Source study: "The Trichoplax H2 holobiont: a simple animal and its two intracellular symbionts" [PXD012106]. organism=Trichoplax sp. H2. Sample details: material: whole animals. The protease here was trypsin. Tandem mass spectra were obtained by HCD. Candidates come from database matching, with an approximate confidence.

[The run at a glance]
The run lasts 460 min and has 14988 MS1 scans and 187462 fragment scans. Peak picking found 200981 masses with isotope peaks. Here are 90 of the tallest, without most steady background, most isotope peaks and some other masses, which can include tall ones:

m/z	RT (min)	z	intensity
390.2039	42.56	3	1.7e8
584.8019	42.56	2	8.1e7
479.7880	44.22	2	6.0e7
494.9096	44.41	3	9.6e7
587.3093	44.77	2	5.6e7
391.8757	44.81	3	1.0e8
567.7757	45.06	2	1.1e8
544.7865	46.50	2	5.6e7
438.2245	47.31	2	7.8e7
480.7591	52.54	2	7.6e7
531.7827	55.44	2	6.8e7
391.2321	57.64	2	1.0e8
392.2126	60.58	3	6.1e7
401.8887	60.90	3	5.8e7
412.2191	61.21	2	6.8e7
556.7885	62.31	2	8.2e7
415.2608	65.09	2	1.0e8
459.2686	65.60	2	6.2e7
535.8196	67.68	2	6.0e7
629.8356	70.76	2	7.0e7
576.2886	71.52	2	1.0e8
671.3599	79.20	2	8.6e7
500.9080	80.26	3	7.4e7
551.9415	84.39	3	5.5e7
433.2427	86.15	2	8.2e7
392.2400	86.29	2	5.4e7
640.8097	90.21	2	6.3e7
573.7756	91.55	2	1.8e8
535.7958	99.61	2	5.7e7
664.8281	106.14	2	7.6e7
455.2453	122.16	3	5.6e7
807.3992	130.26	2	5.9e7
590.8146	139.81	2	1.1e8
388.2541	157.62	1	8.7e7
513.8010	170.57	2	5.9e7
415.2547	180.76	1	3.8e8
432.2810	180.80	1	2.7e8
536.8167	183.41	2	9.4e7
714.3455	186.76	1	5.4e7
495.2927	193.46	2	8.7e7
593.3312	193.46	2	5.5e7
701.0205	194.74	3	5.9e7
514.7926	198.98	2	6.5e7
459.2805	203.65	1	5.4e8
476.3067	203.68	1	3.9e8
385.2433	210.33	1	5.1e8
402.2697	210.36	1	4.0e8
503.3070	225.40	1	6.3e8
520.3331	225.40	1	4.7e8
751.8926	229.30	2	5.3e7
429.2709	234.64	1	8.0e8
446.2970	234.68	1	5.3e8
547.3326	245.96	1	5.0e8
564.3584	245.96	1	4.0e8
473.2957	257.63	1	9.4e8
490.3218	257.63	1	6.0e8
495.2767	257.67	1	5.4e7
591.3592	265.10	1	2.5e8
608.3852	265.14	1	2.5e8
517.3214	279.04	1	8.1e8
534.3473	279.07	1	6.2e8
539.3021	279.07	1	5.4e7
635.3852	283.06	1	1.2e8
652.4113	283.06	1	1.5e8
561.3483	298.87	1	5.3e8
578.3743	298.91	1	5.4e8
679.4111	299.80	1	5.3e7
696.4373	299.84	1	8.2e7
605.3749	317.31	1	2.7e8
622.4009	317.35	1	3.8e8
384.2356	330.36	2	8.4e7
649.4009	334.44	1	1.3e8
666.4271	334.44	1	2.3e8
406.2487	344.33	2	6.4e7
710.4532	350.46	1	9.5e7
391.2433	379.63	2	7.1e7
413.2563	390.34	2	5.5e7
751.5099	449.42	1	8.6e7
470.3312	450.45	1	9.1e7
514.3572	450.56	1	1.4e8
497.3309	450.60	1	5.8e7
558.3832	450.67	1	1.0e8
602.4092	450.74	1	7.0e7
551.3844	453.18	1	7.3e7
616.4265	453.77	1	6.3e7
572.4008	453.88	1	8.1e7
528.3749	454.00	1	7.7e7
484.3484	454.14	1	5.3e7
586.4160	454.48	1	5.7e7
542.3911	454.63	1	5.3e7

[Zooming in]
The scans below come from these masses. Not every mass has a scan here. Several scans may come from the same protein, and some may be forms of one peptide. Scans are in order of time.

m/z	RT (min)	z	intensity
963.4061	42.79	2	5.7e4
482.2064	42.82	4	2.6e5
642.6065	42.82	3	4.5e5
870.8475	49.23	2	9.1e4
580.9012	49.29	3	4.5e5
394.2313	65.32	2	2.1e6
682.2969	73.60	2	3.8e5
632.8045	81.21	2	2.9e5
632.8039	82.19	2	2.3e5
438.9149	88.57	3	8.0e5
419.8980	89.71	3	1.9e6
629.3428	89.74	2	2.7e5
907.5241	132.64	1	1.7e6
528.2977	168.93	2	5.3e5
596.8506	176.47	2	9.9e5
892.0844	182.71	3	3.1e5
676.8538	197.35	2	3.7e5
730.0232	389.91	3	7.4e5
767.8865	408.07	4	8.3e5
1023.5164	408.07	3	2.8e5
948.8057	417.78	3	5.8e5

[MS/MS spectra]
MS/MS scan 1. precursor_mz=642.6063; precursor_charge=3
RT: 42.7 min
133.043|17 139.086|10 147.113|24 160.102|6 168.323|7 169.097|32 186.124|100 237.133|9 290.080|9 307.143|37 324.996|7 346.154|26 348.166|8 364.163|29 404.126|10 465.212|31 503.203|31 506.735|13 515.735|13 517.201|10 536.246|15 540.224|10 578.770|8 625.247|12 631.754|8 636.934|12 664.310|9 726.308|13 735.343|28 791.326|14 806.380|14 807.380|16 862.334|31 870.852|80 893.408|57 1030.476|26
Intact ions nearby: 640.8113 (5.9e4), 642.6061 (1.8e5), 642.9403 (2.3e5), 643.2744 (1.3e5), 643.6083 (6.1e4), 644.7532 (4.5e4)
Marked peaks:
147.113: y1
307.143: y2
364.163: y3
465.212: y4
536.246: y5
664.310: y6
735.343: y7
806.380: y8
893.408: y9
1030.476: y10
515.735: y10^2
726.308: y13^2
870.852: y15^2
186.124: b2
346.154: b3
517.201: b8^2
631.754: b11^2
506.735: y10-H2O^2
862.334: y15-NH3^2
169.097: b2-NH3
636.934: precursor-NH3^3
290.080: int(C[Carbamidomethyl]E)
404.126: int(C[Carbamidomethyl]EN)
133.043: C(cam) immonium
Top candidate: GKC[Carbamidomethyl]ENC[Carbamidomethyl]FHSAAQATGC[Carbamidomethyl]K, 99%
From: Peptidase M20 domain-containing protein 2 (TRIADDRAFT_18544, B3RLE4, Trichoplax adhaerens)

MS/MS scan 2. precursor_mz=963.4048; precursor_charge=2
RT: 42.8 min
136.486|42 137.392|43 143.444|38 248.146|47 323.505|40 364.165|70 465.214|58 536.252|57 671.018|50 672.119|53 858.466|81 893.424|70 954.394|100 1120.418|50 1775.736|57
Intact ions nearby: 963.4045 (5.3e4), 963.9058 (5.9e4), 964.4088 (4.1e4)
Same neutral mass as scan 1, at another charge and at about the same time. The peaks in common include scan 1's y3, y4, y5 and y9.
Marked peaks:
364.165: y3
465.214: y4
536.252: y5
893.424: y9
1120.418: b9
954.394: precursor-H2O^2
Top candidate: GKC[Carbamidomethyl]ENC[Carbamidomethyl]FHSAAQATGC[Carbamidomethyl]K, 90%
From: Peptidase M20 domain-containing protein 2 (TRIADDRAFT_18544, B3RLE4, Trichoplax adhaerens)

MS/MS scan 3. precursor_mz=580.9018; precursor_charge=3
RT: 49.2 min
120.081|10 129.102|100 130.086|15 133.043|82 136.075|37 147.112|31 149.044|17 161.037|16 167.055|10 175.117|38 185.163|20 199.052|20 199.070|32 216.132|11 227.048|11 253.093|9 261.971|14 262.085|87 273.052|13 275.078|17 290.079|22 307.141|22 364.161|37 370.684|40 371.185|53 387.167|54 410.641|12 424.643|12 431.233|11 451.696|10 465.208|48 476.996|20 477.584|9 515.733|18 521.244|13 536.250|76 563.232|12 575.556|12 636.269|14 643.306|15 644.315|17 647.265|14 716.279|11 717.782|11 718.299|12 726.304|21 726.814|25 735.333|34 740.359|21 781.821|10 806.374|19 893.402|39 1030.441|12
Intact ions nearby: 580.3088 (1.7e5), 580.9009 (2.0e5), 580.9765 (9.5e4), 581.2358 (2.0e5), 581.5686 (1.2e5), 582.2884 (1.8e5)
Relative to scan 2, this peptide measures about 185.11 Da lighter. The peaks in common include that scan's y3, y4 and y5.
Marked peaks:
147.112: y1
307.141: y2
364.161: y3
465.208: y4
536.250: y5
735.333: y7
806.374: y8
893.402: y9
515.733: y10^2
726.304: y13^2
290.079: b2
424.643: b6^2
717.782: b13^2
129.102: y1-H2O
130.086: y1-NH3
647.265: y6-NH3
718.299: y7-NH3
781.821: y14-H2O^2
133.043: a1
262.085: a2
275.078: int(NC[Carbamidomethyl])
120.081: F immonium
Top candidate: C[Carbamidomethyl]ENC[Carbamidomethyl]FHSAAQATGC[Carbamidomethyl]K, 99%
From: Peptidase M20 domain-containing protein 2 (TRIADDRAFT_18544, B3RLE4, Trichoplax adhaerens)

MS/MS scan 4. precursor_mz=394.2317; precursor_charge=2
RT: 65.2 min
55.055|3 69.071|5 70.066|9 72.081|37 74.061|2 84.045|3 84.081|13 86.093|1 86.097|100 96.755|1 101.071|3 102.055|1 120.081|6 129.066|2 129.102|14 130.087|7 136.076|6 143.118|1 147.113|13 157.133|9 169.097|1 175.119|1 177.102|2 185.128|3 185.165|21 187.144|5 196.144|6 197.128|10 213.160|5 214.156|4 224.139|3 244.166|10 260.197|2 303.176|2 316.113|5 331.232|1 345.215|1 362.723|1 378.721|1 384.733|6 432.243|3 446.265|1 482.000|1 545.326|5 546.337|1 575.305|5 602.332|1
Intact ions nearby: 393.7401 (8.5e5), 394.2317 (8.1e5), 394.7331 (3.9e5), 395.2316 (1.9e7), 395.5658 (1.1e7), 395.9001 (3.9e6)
Marked peaks:
147.113: y1
260.197: y2
331.232: y3
446.265: y4
575.305: y5
213.160: b2
129.102: y1-H2O
130.087: y1-NH3
185.165: a2
157.133: int(AI-CO)
185.128: int(AI)
316.113: int(EDA)
72.081: V immonium
84.045: E-H2O immonium
84.081: K-NH3 immonium
86.097: L/I immonium
102.055: E immonium
Top candidate: IVEDAIK, 75%
From: Eukaryotic translation initiation factor 2 subunit 1 (TRIADDRAFT_27982, B3S196, Trichoplax adhaerens), if the peptide is right

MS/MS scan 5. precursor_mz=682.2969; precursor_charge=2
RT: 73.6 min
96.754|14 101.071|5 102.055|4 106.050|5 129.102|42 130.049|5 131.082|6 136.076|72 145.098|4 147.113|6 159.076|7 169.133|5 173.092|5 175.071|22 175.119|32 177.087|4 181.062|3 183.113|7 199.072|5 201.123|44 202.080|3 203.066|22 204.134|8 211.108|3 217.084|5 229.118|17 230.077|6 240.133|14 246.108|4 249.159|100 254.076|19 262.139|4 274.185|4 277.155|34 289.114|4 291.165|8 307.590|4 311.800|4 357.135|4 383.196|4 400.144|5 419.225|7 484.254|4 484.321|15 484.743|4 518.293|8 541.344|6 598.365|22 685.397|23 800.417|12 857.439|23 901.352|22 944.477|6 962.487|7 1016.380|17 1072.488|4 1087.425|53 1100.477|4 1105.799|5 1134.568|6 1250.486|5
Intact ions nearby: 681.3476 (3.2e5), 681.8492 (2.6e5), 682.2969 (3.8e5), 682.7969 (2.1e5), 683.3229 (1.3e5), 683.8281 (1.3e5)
Marked peaks: none made
Top candidate: not identified

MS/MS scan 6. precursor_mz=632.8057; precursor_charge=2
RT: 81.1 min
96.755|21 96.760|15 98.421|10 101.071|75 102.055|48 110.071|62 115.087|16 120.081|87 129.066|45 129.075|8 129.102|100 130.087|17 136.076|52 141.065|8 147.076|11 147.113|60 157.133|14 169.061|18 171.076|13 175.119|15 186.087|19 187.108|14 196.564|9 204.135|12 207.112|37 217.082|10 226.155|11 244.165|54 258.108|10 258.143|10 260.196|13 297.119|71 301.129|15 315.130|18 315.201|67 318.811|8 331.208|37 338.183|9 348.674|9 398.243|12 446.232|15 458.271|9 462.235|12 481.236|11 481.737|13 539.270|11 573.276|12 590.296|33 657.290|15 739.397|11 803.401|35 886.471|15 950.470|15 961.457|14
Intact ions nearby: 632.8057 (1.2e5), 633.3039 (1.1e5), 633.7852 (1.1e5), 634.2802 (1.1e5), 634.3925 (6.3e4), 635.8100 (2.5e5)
Marked peaks:
147.113: y1
244.165: y2
315.201: y3
462.235: y4
590.296: y5
803.401: y7
950.470: y8
315.130: b3
129.102: y1-H2O
130.087: y1-NH3
226.155: y2-H2O
573.276: y5-NH3
886.471: y8-CH4SO
169.061: b2-H2O
297.119: b3-H2O
657.290: b6-H2O
102.055: a1
186.087: int(GQ)
101.071: Q immonium
120.081: F immonium
Top candidate: EGQFNVQM[Oxidation]APK, 99%
From: Eukaryotic translation initiation factor 2 subunit 1 (TRIADDRAFT_27982, B3S196, Trichoplax adhaerens)

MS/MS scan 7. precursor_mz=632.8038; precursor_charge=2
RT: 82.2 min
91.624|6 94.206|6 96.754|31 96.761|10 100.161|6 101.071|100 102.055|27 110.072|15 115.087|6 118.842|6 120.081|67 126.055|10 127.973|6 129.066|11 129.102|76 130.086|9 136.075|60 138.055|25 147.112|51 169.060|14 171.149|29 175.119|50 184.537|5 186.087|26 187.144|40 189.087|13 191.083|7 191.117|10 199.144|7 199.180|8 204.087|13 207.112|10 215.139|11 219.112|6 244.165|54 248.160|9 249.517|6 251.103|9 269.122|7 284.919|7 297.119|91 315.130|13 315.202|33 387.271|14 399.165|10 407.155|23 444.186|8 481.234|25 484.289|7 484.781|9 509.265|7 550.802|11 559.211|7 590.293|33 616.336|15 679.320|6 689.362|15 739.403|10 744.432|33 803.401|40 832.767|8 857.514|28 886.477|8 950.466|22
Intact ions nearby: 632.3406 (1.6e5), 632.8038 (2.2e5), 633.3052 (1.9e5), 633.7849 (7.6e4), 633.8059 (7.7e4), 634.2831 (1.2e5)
The same precursor as scan 6. The peaks in common include that scan's b3, y1, y2, y3, y5, y7 and y8.
Marked peaks:
147.112: y1
244.165: y2
315.202: y3
590.293: y5
689.362: y6
803.401: y7
950.466: y8
315.130: b3
129.102: y1-H2O
130.086: y1-NH3
739.403: y7-CH4SO
886.477: y8-CH4SO
169.060: b2-H2O
297.119: b3-H2O
444.186: b4-H2O
559.211: b5-NH3
102.055: a1
101.071: Q immonium
120.081: F immonium
Top candidate: EGQFNVQM[Oxidation]APK, 99%
From: Eukaryotic translation initiation factor 2 subunit 1 (TRIADDRAFT_27982, B3S196, Trichoplax adhaerens)

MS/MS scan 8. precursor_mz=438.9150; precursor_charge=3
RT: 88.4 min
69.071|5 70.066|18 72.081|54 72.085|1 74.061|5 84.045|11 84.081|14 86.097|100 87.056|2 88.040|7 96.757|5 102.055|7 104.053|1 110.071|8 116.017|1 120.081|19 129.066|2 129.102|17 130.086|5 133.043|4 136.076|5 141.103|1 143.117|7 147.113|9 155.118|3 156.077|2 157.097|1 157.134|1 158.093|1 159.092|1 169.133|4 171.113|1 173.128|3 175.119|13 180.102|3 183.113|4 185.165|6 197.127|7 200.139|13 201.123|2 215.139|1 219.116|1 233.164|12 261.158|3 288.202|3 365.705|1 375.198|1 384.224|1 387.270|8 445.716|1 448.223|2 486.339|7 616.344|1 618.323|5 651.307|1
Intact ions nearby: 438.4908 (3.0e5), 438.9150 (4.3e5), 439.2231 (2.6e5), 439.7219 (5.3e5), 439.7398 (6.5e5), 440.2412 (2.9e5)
Marked peaks:
175.119: y1
288.202: y2
387.270: y3
486.339: y4
171.113: b2
158.093: y1-NH3
143.117: a2
72.081: V immonium
84.045: E-H2O immonium
86.097: L/I immonium
87.056: N immonium
102.055: E immonium
133.043: C(cam) immonium
Top candidate: IGRNEC[Carbamidomethyl]VVVIR, 65%
From: Eukaryotic translation initiation factor 2 subunit 1 (TRIADDRAFT_27982, B3S196, Trichoplax adhaerens), if the peptide is right

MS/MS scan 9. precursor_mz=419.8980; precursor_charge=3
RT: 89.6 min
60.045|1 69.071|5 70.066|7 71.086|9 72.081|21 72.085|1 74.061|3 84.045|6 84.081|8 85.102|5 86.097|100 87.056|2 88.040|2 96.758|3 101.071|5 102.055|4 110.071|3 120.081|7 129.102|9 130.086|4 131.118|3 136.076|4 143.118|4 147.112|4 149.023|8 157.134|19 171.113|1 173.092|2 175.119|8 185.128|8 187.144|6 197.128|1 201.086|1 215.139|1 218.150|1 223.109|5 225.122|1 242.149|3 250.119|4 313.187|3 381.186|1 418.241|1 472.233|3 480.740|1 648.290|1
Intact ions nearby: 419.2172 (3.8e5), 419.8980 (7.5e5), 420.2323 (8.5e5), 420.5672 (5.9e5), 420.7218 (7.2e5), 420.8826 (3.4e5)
Marked peaks:
175.119: y1
418.241: y3
648.290: y5
480.740: y8^2
185.128: b2
157.134: a2
242.149: int(IQ)
313.187: int(AIQ)
84.045: Q-NH3 immonium
84.081: K-NH3 immonium
86.097: L/I immonium
88.040: D immonium
101.071: Q immonium
Top candidate: IAIQAIDDKDR, 99%
From: Peptidase M20 domain-containing protein 2 (TRIADDRAFT_18544, B3RLE4, Trichoplax adhaerens)

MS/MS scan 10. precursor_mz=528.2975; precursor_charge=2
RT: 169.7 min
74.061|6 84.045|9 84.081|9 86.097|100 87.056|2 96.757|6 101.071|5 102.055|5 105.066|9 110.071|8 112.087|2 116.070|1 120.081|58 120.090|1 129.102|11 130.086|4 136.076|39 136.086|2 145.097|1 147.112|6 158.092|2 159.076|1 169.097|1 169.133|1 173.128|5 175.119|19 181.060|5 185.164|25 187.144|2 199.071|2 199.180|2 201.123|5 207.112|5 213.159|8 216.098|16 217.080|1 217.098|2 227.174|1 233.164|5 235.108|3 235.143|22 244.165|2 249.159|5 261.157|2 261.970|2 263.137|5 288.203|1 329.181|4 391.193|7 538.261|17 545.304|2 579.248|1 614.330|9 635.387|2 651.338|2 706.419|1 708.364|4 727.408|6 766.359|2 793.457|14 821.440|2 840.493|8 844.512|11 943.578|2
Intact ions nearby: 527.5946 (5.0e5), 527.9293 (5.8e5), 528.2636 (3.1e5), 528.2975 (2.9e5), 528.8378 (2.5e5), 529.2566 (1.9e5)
Marked peaks:
175.119: y1
288.203: y2
614.330: y4
727.408: y5
840.493: y6
216.098: b2
329.181: b3
158.092: y1-NH3
199.071: b2-NH3
84.045: Q-NH3 immonium
86.097: L/I immonium
101.071: Q immonium
112.087: R-NH3 immonium
136.076: Y immonium
217.098: b2 iso1
Top candidate: SQLIYYIR, 95%
From: Peptidase M20 domain-containing protein 2 (TRIADDRAFT_18544, B3RLE4, Trichoplax adhaerens)

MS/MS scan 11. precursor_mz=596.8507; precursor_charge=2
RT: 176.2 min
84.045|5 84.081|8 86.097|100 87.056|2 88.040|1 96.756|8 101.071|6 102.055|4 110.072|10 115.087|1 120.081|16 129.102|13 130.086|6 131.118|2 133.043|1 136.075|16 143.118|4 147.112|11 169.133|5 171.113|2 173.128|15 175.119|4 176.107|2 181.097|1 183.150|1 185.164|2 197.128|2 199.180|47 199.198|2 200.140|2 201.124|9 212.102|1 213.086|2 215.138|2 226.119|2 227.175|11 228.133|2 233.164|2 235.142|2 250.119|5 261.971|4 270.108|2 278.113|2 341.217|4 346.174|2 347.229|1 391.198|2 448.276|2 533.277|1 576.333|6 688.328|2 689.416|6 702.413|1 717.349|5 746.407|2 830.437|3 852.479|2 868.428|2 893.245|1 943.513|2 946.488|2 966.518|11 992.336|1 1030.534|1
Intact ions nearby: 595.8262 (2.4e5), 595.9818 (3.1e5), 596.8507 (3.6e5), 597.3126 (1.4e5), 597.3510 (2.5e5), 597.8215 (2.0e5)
Marked peaks:
147.112: y1
347.229: y3
448.276: y4
576.333: y5
689.416: y6
852.479: y7
966.518: y8
227.175: b2
341.217: b3
129.102: y1-H2O
130.086: y1-NH3
199.180: a2
173.128: int(SL-CO)
200.140: int(IN-CO)
201.124: int(SL)
228.133: int(IN)
250.119: int(NY-CO)
278.113: int(NY)
391.198: int(INY)
84.045: Q-NH3 immonium
84.081: K-NH3 immonium
86.097: L/I immonium
87.056: N immonium
101.071: Q immonium
136.075: Y immonium
Top candidate: LINYIQTSLK, 99%
From: Tetraspanin (TRIADDRAFT_57319, B3RZ42, Trichoplax adhaerens)

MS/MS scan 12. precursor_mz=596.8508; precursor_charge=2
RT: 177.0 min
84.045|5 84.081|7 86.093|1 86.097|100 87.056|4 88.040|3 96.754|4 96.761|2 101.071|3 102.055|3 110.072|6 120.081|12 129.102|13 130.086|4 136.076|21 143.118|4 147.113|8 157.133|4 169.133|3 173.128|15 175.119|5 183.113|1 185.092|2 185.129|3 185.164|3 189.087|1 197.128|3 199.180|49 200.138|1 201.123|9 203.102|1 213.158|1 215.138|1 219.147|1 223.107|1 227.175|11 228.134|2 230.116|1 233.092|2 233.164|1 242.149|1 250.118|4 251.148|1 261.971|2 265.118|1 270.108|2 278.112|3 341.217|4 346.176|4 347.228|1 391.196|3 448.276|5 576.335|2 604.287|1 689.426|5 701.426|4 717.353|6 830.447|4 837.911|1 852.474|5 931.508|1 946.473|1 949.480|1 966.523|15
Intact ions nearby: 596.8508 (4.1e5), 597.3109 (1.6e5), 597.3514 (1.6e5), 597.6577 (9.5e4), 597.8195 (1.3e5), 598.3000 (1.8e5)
Same precursor as scan 11. Shared peaks include scan 11's b2, b3, y1, y3, y4, y5, y7 and y8.
Marked peaks:
147.113: y1
347.228: y3
448.276: y4
576.335: y5
852.474: y7
966.523: y8
227.175: b2
341.217: b3
129.102: y1-H2O
130.086: y1-NH3
199.180: a2
173.128: int(SL-CO)
183.113: int(SL-H2O)
189.087: int(TS)
200.138: int(IN-CO)
201.123: int(SL)
228.134: int(IN)
242.149: int(IQ)
250.118: int(NY-CO)
278.112: int(NY)
391.196: int(INY)
84.045: Q-NH3 immonium
84.081: K-NH3 immonium
86.097: L/I immonium
87.056: N immonium
101.071: Q immonium
136.076: Y immonium
Top candidate: LINYIQTSLK, 99%
From: Tetraspanin (TRIADDRAFT_57319, B3RZ42, Trichoplax adhaerens)

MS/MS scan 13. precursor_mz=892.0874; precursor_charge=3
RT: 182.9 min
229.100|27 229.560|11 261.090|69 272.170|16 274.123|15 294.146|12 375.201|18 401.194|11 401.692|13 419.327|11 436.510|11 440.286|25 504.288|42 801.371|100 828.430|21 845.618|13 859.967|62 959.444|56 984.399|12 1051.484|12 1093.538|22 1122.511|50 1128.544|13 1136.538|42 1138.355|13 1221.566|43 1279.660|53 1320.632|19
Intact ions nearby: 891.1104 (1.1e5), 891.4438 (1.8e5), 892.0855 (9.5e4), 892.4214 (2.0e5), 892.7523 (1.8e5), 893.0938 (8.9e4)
Marked peaks:
375.201: y5
801.371: y9
401.194: y9^2
959.444: y11
1122.511: y12
1221.566: y13
1320.632: y14
1136.538: y23^2
274.123: b3
261.090: int(ME)
Top candidate: AAMESSQNDLGHIVVYGTPAEEGGGGK, 90%
From: Peptidase M20 domain-containing protein 2 (TRIADDRAFT_18544, B3RLE4, Trichoplax adhaerens)

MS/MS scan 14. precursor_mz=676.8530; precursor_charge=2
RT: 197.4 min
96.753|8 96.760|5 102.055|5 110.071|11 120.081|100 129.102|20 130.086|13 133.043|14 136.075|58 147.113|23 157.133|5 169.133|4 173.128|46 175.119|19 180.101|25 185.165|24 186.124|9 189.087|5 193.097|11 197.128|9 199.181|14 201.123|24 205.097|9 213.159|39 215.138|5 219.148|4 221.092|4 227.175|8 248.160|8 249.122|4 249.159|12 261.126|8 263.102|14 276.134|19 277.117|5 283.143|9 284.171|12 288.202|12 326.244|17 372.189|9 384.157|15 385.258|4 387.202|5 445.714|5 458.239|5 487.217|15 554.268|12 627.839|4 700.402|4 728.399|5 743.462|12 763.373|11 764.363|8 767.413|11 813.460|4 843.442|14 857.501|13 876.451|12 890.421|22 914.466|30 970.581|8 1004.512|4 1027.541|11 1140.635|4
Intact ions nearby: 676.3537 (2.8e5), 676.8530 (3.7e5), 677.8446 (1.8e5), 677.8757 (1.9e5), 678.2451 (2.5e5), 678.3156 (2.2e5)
Marked peaks:
147.113: y1
284.171: y2
767.413: y6
372.189: b3
487.217: b4
129.102: y1-H2O
130.086: y1-NH3
197.128: a2
110.071: H immonium
120.081: F immonium
Top candidate: [Gln->pyro-Glu]-QLFDVNQQIHK, 98%
From: Peptidase M20 domain-containing protein 2 (TRIADDRAFT_18544, B3RLE4, Trichoplax adhaerens)

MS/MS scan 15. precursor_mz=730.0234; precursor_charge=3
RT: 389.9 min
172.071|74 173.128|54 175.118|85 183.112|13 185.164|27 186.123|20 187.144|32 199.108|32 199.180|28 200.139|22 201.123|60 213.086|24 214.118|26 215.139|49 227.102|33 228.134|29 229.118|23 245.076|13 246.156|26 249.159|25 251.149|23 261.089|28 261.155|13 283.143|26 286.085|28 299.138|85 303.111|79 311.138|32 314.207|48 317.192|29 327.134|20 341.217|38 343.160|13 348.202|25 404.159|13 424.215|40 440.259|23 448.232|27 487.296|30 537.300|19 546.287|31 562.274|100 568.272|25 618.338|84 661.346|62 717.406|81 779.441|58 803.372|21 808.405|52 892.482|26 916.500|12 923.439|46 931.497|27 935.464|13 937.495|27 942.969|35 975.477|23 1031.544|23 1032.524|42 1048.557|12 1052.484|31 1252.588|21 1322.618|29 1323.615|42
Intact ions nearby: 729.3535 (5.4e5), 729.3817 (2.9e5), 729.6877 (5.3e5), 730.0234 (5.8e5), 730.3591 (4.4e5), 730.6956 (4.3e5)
Marked peaks:
175.118: y1
487.296: y4
618.338: y5
717.406: y6
931.497: y8
327.134: b2
803.372: b6
299.138: a2
Top candidate: YYSNKFPEVEDVVMVNVR, 90%
From: Eukaryotic translation initiation factor 2 subunit 1 (TRIADDRAFT_27982, B3S196, Trichoplax adhaerens)

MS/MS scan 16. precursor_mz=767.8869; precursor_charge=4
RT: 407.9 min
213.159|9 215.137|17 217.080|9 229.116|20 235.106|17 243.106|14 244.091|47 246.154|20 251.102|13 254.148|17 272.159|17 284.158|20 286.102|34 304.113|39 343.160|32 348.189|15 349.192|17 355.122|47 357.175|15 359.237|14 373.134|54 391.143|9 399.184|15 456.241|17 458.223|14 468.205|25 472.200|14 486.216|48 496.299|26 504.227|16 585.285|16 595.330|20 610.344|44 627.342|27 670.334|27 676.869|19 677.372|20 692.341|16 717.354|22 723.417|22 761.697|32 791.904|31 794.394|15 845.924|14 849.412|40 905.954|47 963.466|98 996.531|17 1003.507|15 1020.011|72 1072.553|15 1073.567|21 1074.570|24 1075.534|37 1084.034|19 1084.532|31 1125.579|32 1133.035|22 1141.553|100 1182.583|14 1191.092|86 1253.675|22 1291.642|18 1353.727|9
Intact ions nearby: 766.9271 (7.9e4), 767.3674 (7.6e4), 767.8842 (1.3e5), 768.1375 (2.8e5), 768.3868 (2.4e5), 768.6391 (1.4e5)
Marked peaks:
246.154: y2
359.237: y3
496.299: y4
610.344: y5
723.417: y6
996.531: y8
1125.579: y9
1253.675: y10
627.342: y10^2
676.869: y11^2
791.904: y13^2
849.412: y14^2
905.954: y15^2
963.466: y16^2
1020.011: y17^2
1084.034: y18^2
1141.553: y19^2
1191.092: y20^2
794.394: y20^3
272.159: b3
1075.534: y18-NH3^2
1133.035: y19-NH3^2
1182.583: y20-NH3^2
254.148: b3-H2O
670.334: b7-H2O
213.159: int(IV)
217.080: int(DT)
229.116: int(LD)
244.091: int(DQ)
286.102: int(SDT-H2O)
304.113: int(SDT)
343.160: int(VDQ)
357.175: int(DQL)
391.143: int(SDTS)
456.241: int(IVDQ)
458.223: int(DDVK)
472.200: int(DQLD)
677.372: y11^2 iso1
1084.532: y18^2 iso1
Top candidate: AISDTSIVDQLDLDDDVKEC[Carbamidomethyl]LINHIAR, 99%
From: Eukaryotic translation initiation factor 2 subunit 1 (TRIADDRAFT_27982, B3S196, Trichoplax adhaerens)

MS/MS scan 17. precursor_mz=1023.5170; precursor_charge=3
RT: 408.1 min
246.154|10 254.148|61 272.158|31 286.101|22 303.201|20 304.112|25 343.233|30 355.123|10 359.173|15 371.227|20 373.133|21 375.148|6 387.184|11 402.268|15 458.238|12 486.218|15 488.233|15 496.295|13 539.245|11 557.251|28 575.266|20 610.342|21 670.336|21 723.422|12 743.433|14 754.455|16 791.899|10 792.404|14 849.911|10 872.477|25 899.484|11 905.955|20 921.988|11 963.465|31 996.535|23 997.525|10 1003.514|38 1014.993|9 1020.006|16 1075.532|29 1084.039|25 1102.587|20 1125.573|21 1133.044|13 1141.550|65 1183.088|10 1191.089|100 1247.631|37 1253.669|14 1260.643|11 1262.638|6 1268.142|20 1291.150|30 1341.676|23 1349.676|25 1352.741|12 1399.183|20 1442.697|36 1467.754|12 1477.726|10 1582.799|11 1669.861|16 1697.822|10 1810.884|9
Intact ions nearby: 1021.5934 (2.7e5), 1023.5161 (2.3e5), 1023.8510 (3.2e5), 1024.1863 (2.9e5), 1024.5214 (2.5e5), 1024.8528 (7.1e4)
Same neutral mass as scan 16, in a different charge state and at about the same time. Recurring here: scan 16's y10, y13^2, y15^2, y16^2, y17^2, y18^2, y19^2 and y20^2.
Marked peaks:
246.154: y2
496.295: y4
610.342: y5
723.422: y6
996.535: y8
1125.573: y9
1253.669: y10
1352.741: y11
1467.754: y12
1582.799: y13
791.899: y13^2
1697.822: y14
1810.884: y15
905.955: y15^2
963.465: y16^2
1020.006: y17^2
1084.039: y18^2
1141.550: y19^2
1191.089: y20^2
1247.631: y21^2
1291.150: y22^2
1341.676: y23^2
1399.183: y24^2
1442.697: y25^2
272.158: b3
387.184: b4
488.233: b5
575.266: b6
1075.532: y18-NH3^2
1133.044: y19-NH3^2
254.148: b3-H2O
557.251: b6-H2O
670.336: b7-H2O
286.101: int(SDT-H2O)
304.112: int(SDT)
792.404: y13^2 iso1
Top candidate: AISDTSIVDQLDLDDDVKEC[Carbamidomethyl]LINHIAR, 90%
From: Eukaryotic translation initiation factor 2 subunit 1 (TRIADDRAFT_27982, B3S196, Trichoplax adhaerens)

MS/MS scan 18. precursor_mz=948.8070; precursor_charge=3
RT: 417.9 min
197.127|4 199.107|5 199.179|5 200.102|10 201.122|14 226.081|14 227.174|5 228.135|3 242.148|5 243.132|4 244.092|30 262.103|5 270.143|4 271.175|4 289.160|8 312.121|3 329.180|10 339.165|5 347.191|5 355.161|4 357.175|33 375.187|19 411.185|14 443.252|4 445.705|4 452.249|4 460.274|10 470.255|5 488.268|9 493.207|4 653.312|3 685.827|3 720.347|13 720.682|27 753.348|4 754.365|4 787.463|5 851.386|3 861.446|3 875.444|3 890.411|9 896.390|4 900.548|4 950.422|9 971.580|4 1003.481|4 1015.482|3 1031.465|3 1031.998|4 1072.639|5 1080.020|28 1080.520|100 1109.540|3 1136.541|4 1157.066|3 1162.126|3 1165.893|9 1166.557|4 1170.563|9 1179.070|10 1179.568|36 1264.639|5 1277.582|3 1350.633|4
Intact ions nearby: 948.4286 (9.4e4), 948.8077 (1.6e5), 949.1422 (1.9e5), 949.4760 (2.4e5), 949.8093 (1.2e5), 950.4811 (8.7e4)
Marked peaks:
289.160: y2
753.348: y6
890.411: y7
445.705: y7^2
1003.481: y8
1080.020: y18^2
1179.070: y20^2
262.103: b3
375.187: b4
488.268: b5
1170.563: y20-NH3^2
244.092: b3-H2O
357.175: b4-H2O
470.255: b5-H2O
347.191: a4
460.274: a5
411.185: int(PPSE)
653.312: int(PPSEEI)
Top candidate: SSSLLPTPPSEEIQDFLIHTFSENR, 90%
From: Gem-associated protein 2 (TRIADDRAFT_55281, B3RUG6, Trichoplax adhaerens)

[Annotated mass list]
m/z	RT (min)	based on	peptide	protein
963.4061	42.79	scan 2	GKC[Carbamidomethyl]ENC[Carbamidomethyl]FHSAAQATGC[Carbamidomethyl]K	Peptidase M20 domain-containing protein 2 (B3RLE4)
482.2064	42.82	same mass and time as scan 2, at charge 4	GKC[Carbamidomethyl]ENC[Carbamidomethyl]FHSAAQATGC[Carbamidomethyl]K	Peptidase M20 domain-containing protein 2 (B3RLE4)
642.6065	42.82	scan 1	GKC[Carbamidomethyl]ENC[Carbamidomethyl]FHSAAQATGC[Carbamidomethyl]K	Peptidase M20 domain-containing protein 2 (B3RLE4)
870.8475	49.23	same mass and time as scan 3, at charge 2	C[Carbamidomethyl]ENC[Carbamidomethyl]FHSAAQATGC[Carbamidomethyl]K	Peptidase M20 domain-containing protein 2 (B3RLE4)
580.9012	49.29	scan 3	C[Carbamidomethyl]ENC[Carbamidomethyl]FHSAAQATGC[Carbamidomethyl]K	Peptidase M20 domain-containing protein 2 (B3RLE4)
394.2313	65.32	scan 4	IVEDAIK (uncertain)	Eukaryotic translation initiation factor 2 subunit 1 (B3S196), if the peptide is right
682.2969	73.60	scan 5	unknown	-
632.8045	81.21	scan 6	EGQFNVQM[Oxidation]APK	Eukaryotic translation initiation factor 2 subunit 1 (B3S196)
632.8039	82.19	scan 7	EGQFNVQM[Oxidation]APK	Eukaryotic translation initiation factor 2 subunit 1 (B3S196)
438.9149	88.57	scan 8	IGRNEC[Carbamidomethyl]VVVIR (uncertain)	Eukaryotic translation initiation factor 2 subunit 1 (B3S196), if the peptide is right
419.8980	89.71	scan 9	IAIQAIDDKDR	Peptidase M20 domain-containing protein 2 (B3RLE4)
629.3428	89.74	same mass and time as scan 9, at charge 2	IAIQAIDDKDR	Peptidase M20 domain-containing protein 2 (B3RLE4)
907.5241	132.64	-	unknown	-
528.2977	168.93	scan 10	SQLIYYIR	Peptidase M20 domain-containing protein 2 (B3RLE4)
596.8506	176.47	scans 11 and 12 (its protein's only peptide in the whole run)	LINYIQTSLK	Tetraspanin (B3RZ42) (rests on one peptide)
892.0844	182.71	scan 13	AAMESSQNDLGHIVVYGTPAEEGGGGK	Peptidase M20 domain-containing protein 2 (B3RLE4)
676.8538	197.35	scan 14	[Gln->pyro-Glu]-QLFDVNQQIHK	Peptidase M20 domain-containing protein 2 (B3RLE4)
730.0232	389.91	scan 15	YYSNKFPEVEDVVMVNVR	Eukaryotic translation initiation factor 2 subunit 1 (B3S196)
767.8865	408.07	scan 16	AISDTSIVDQLDLDDDVKEC[Carbamidomethyl]LINHIAR	Eukaryotic translation initiation factor 2 subunit 1 (B3S196)
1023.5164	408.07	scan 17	AISDTSIVDQLDLDDDVKEC[Carbamidomethyl]LINHIAR	Eukaryotic translation initiation factor 2 subunit 1 (B3S196)
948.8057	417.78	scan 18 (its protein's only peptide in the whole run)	SSSLLPTPPSEEIQDFLIHTFSENR	Gem-associated protein 2 (B3RUG6) (rests on one peptide)

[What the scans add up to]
- Scans 1, 2, 3, 9, 10, 13 and 14: 6 peptides of Peptidase M20 domain-containing protein 2 (TRIADDRAFT_18544, B3RLE4, Trichoplax adhaerens). These scans cover residues 9-30, 113-139, 238-245 and 257-273 of its 401 residues.
- Scans 6, 7, 15, 16 and 17: 3 peptides of Eukaryotic translation initiation factor 2 subunit 1 (TRIADDRAFT_27982, B3S196, Trichoplax adhaerens). These scans cover residues 7-24, 154-180 and 264-274 of its 307 residues. Scans 4 and 8 may belong here too.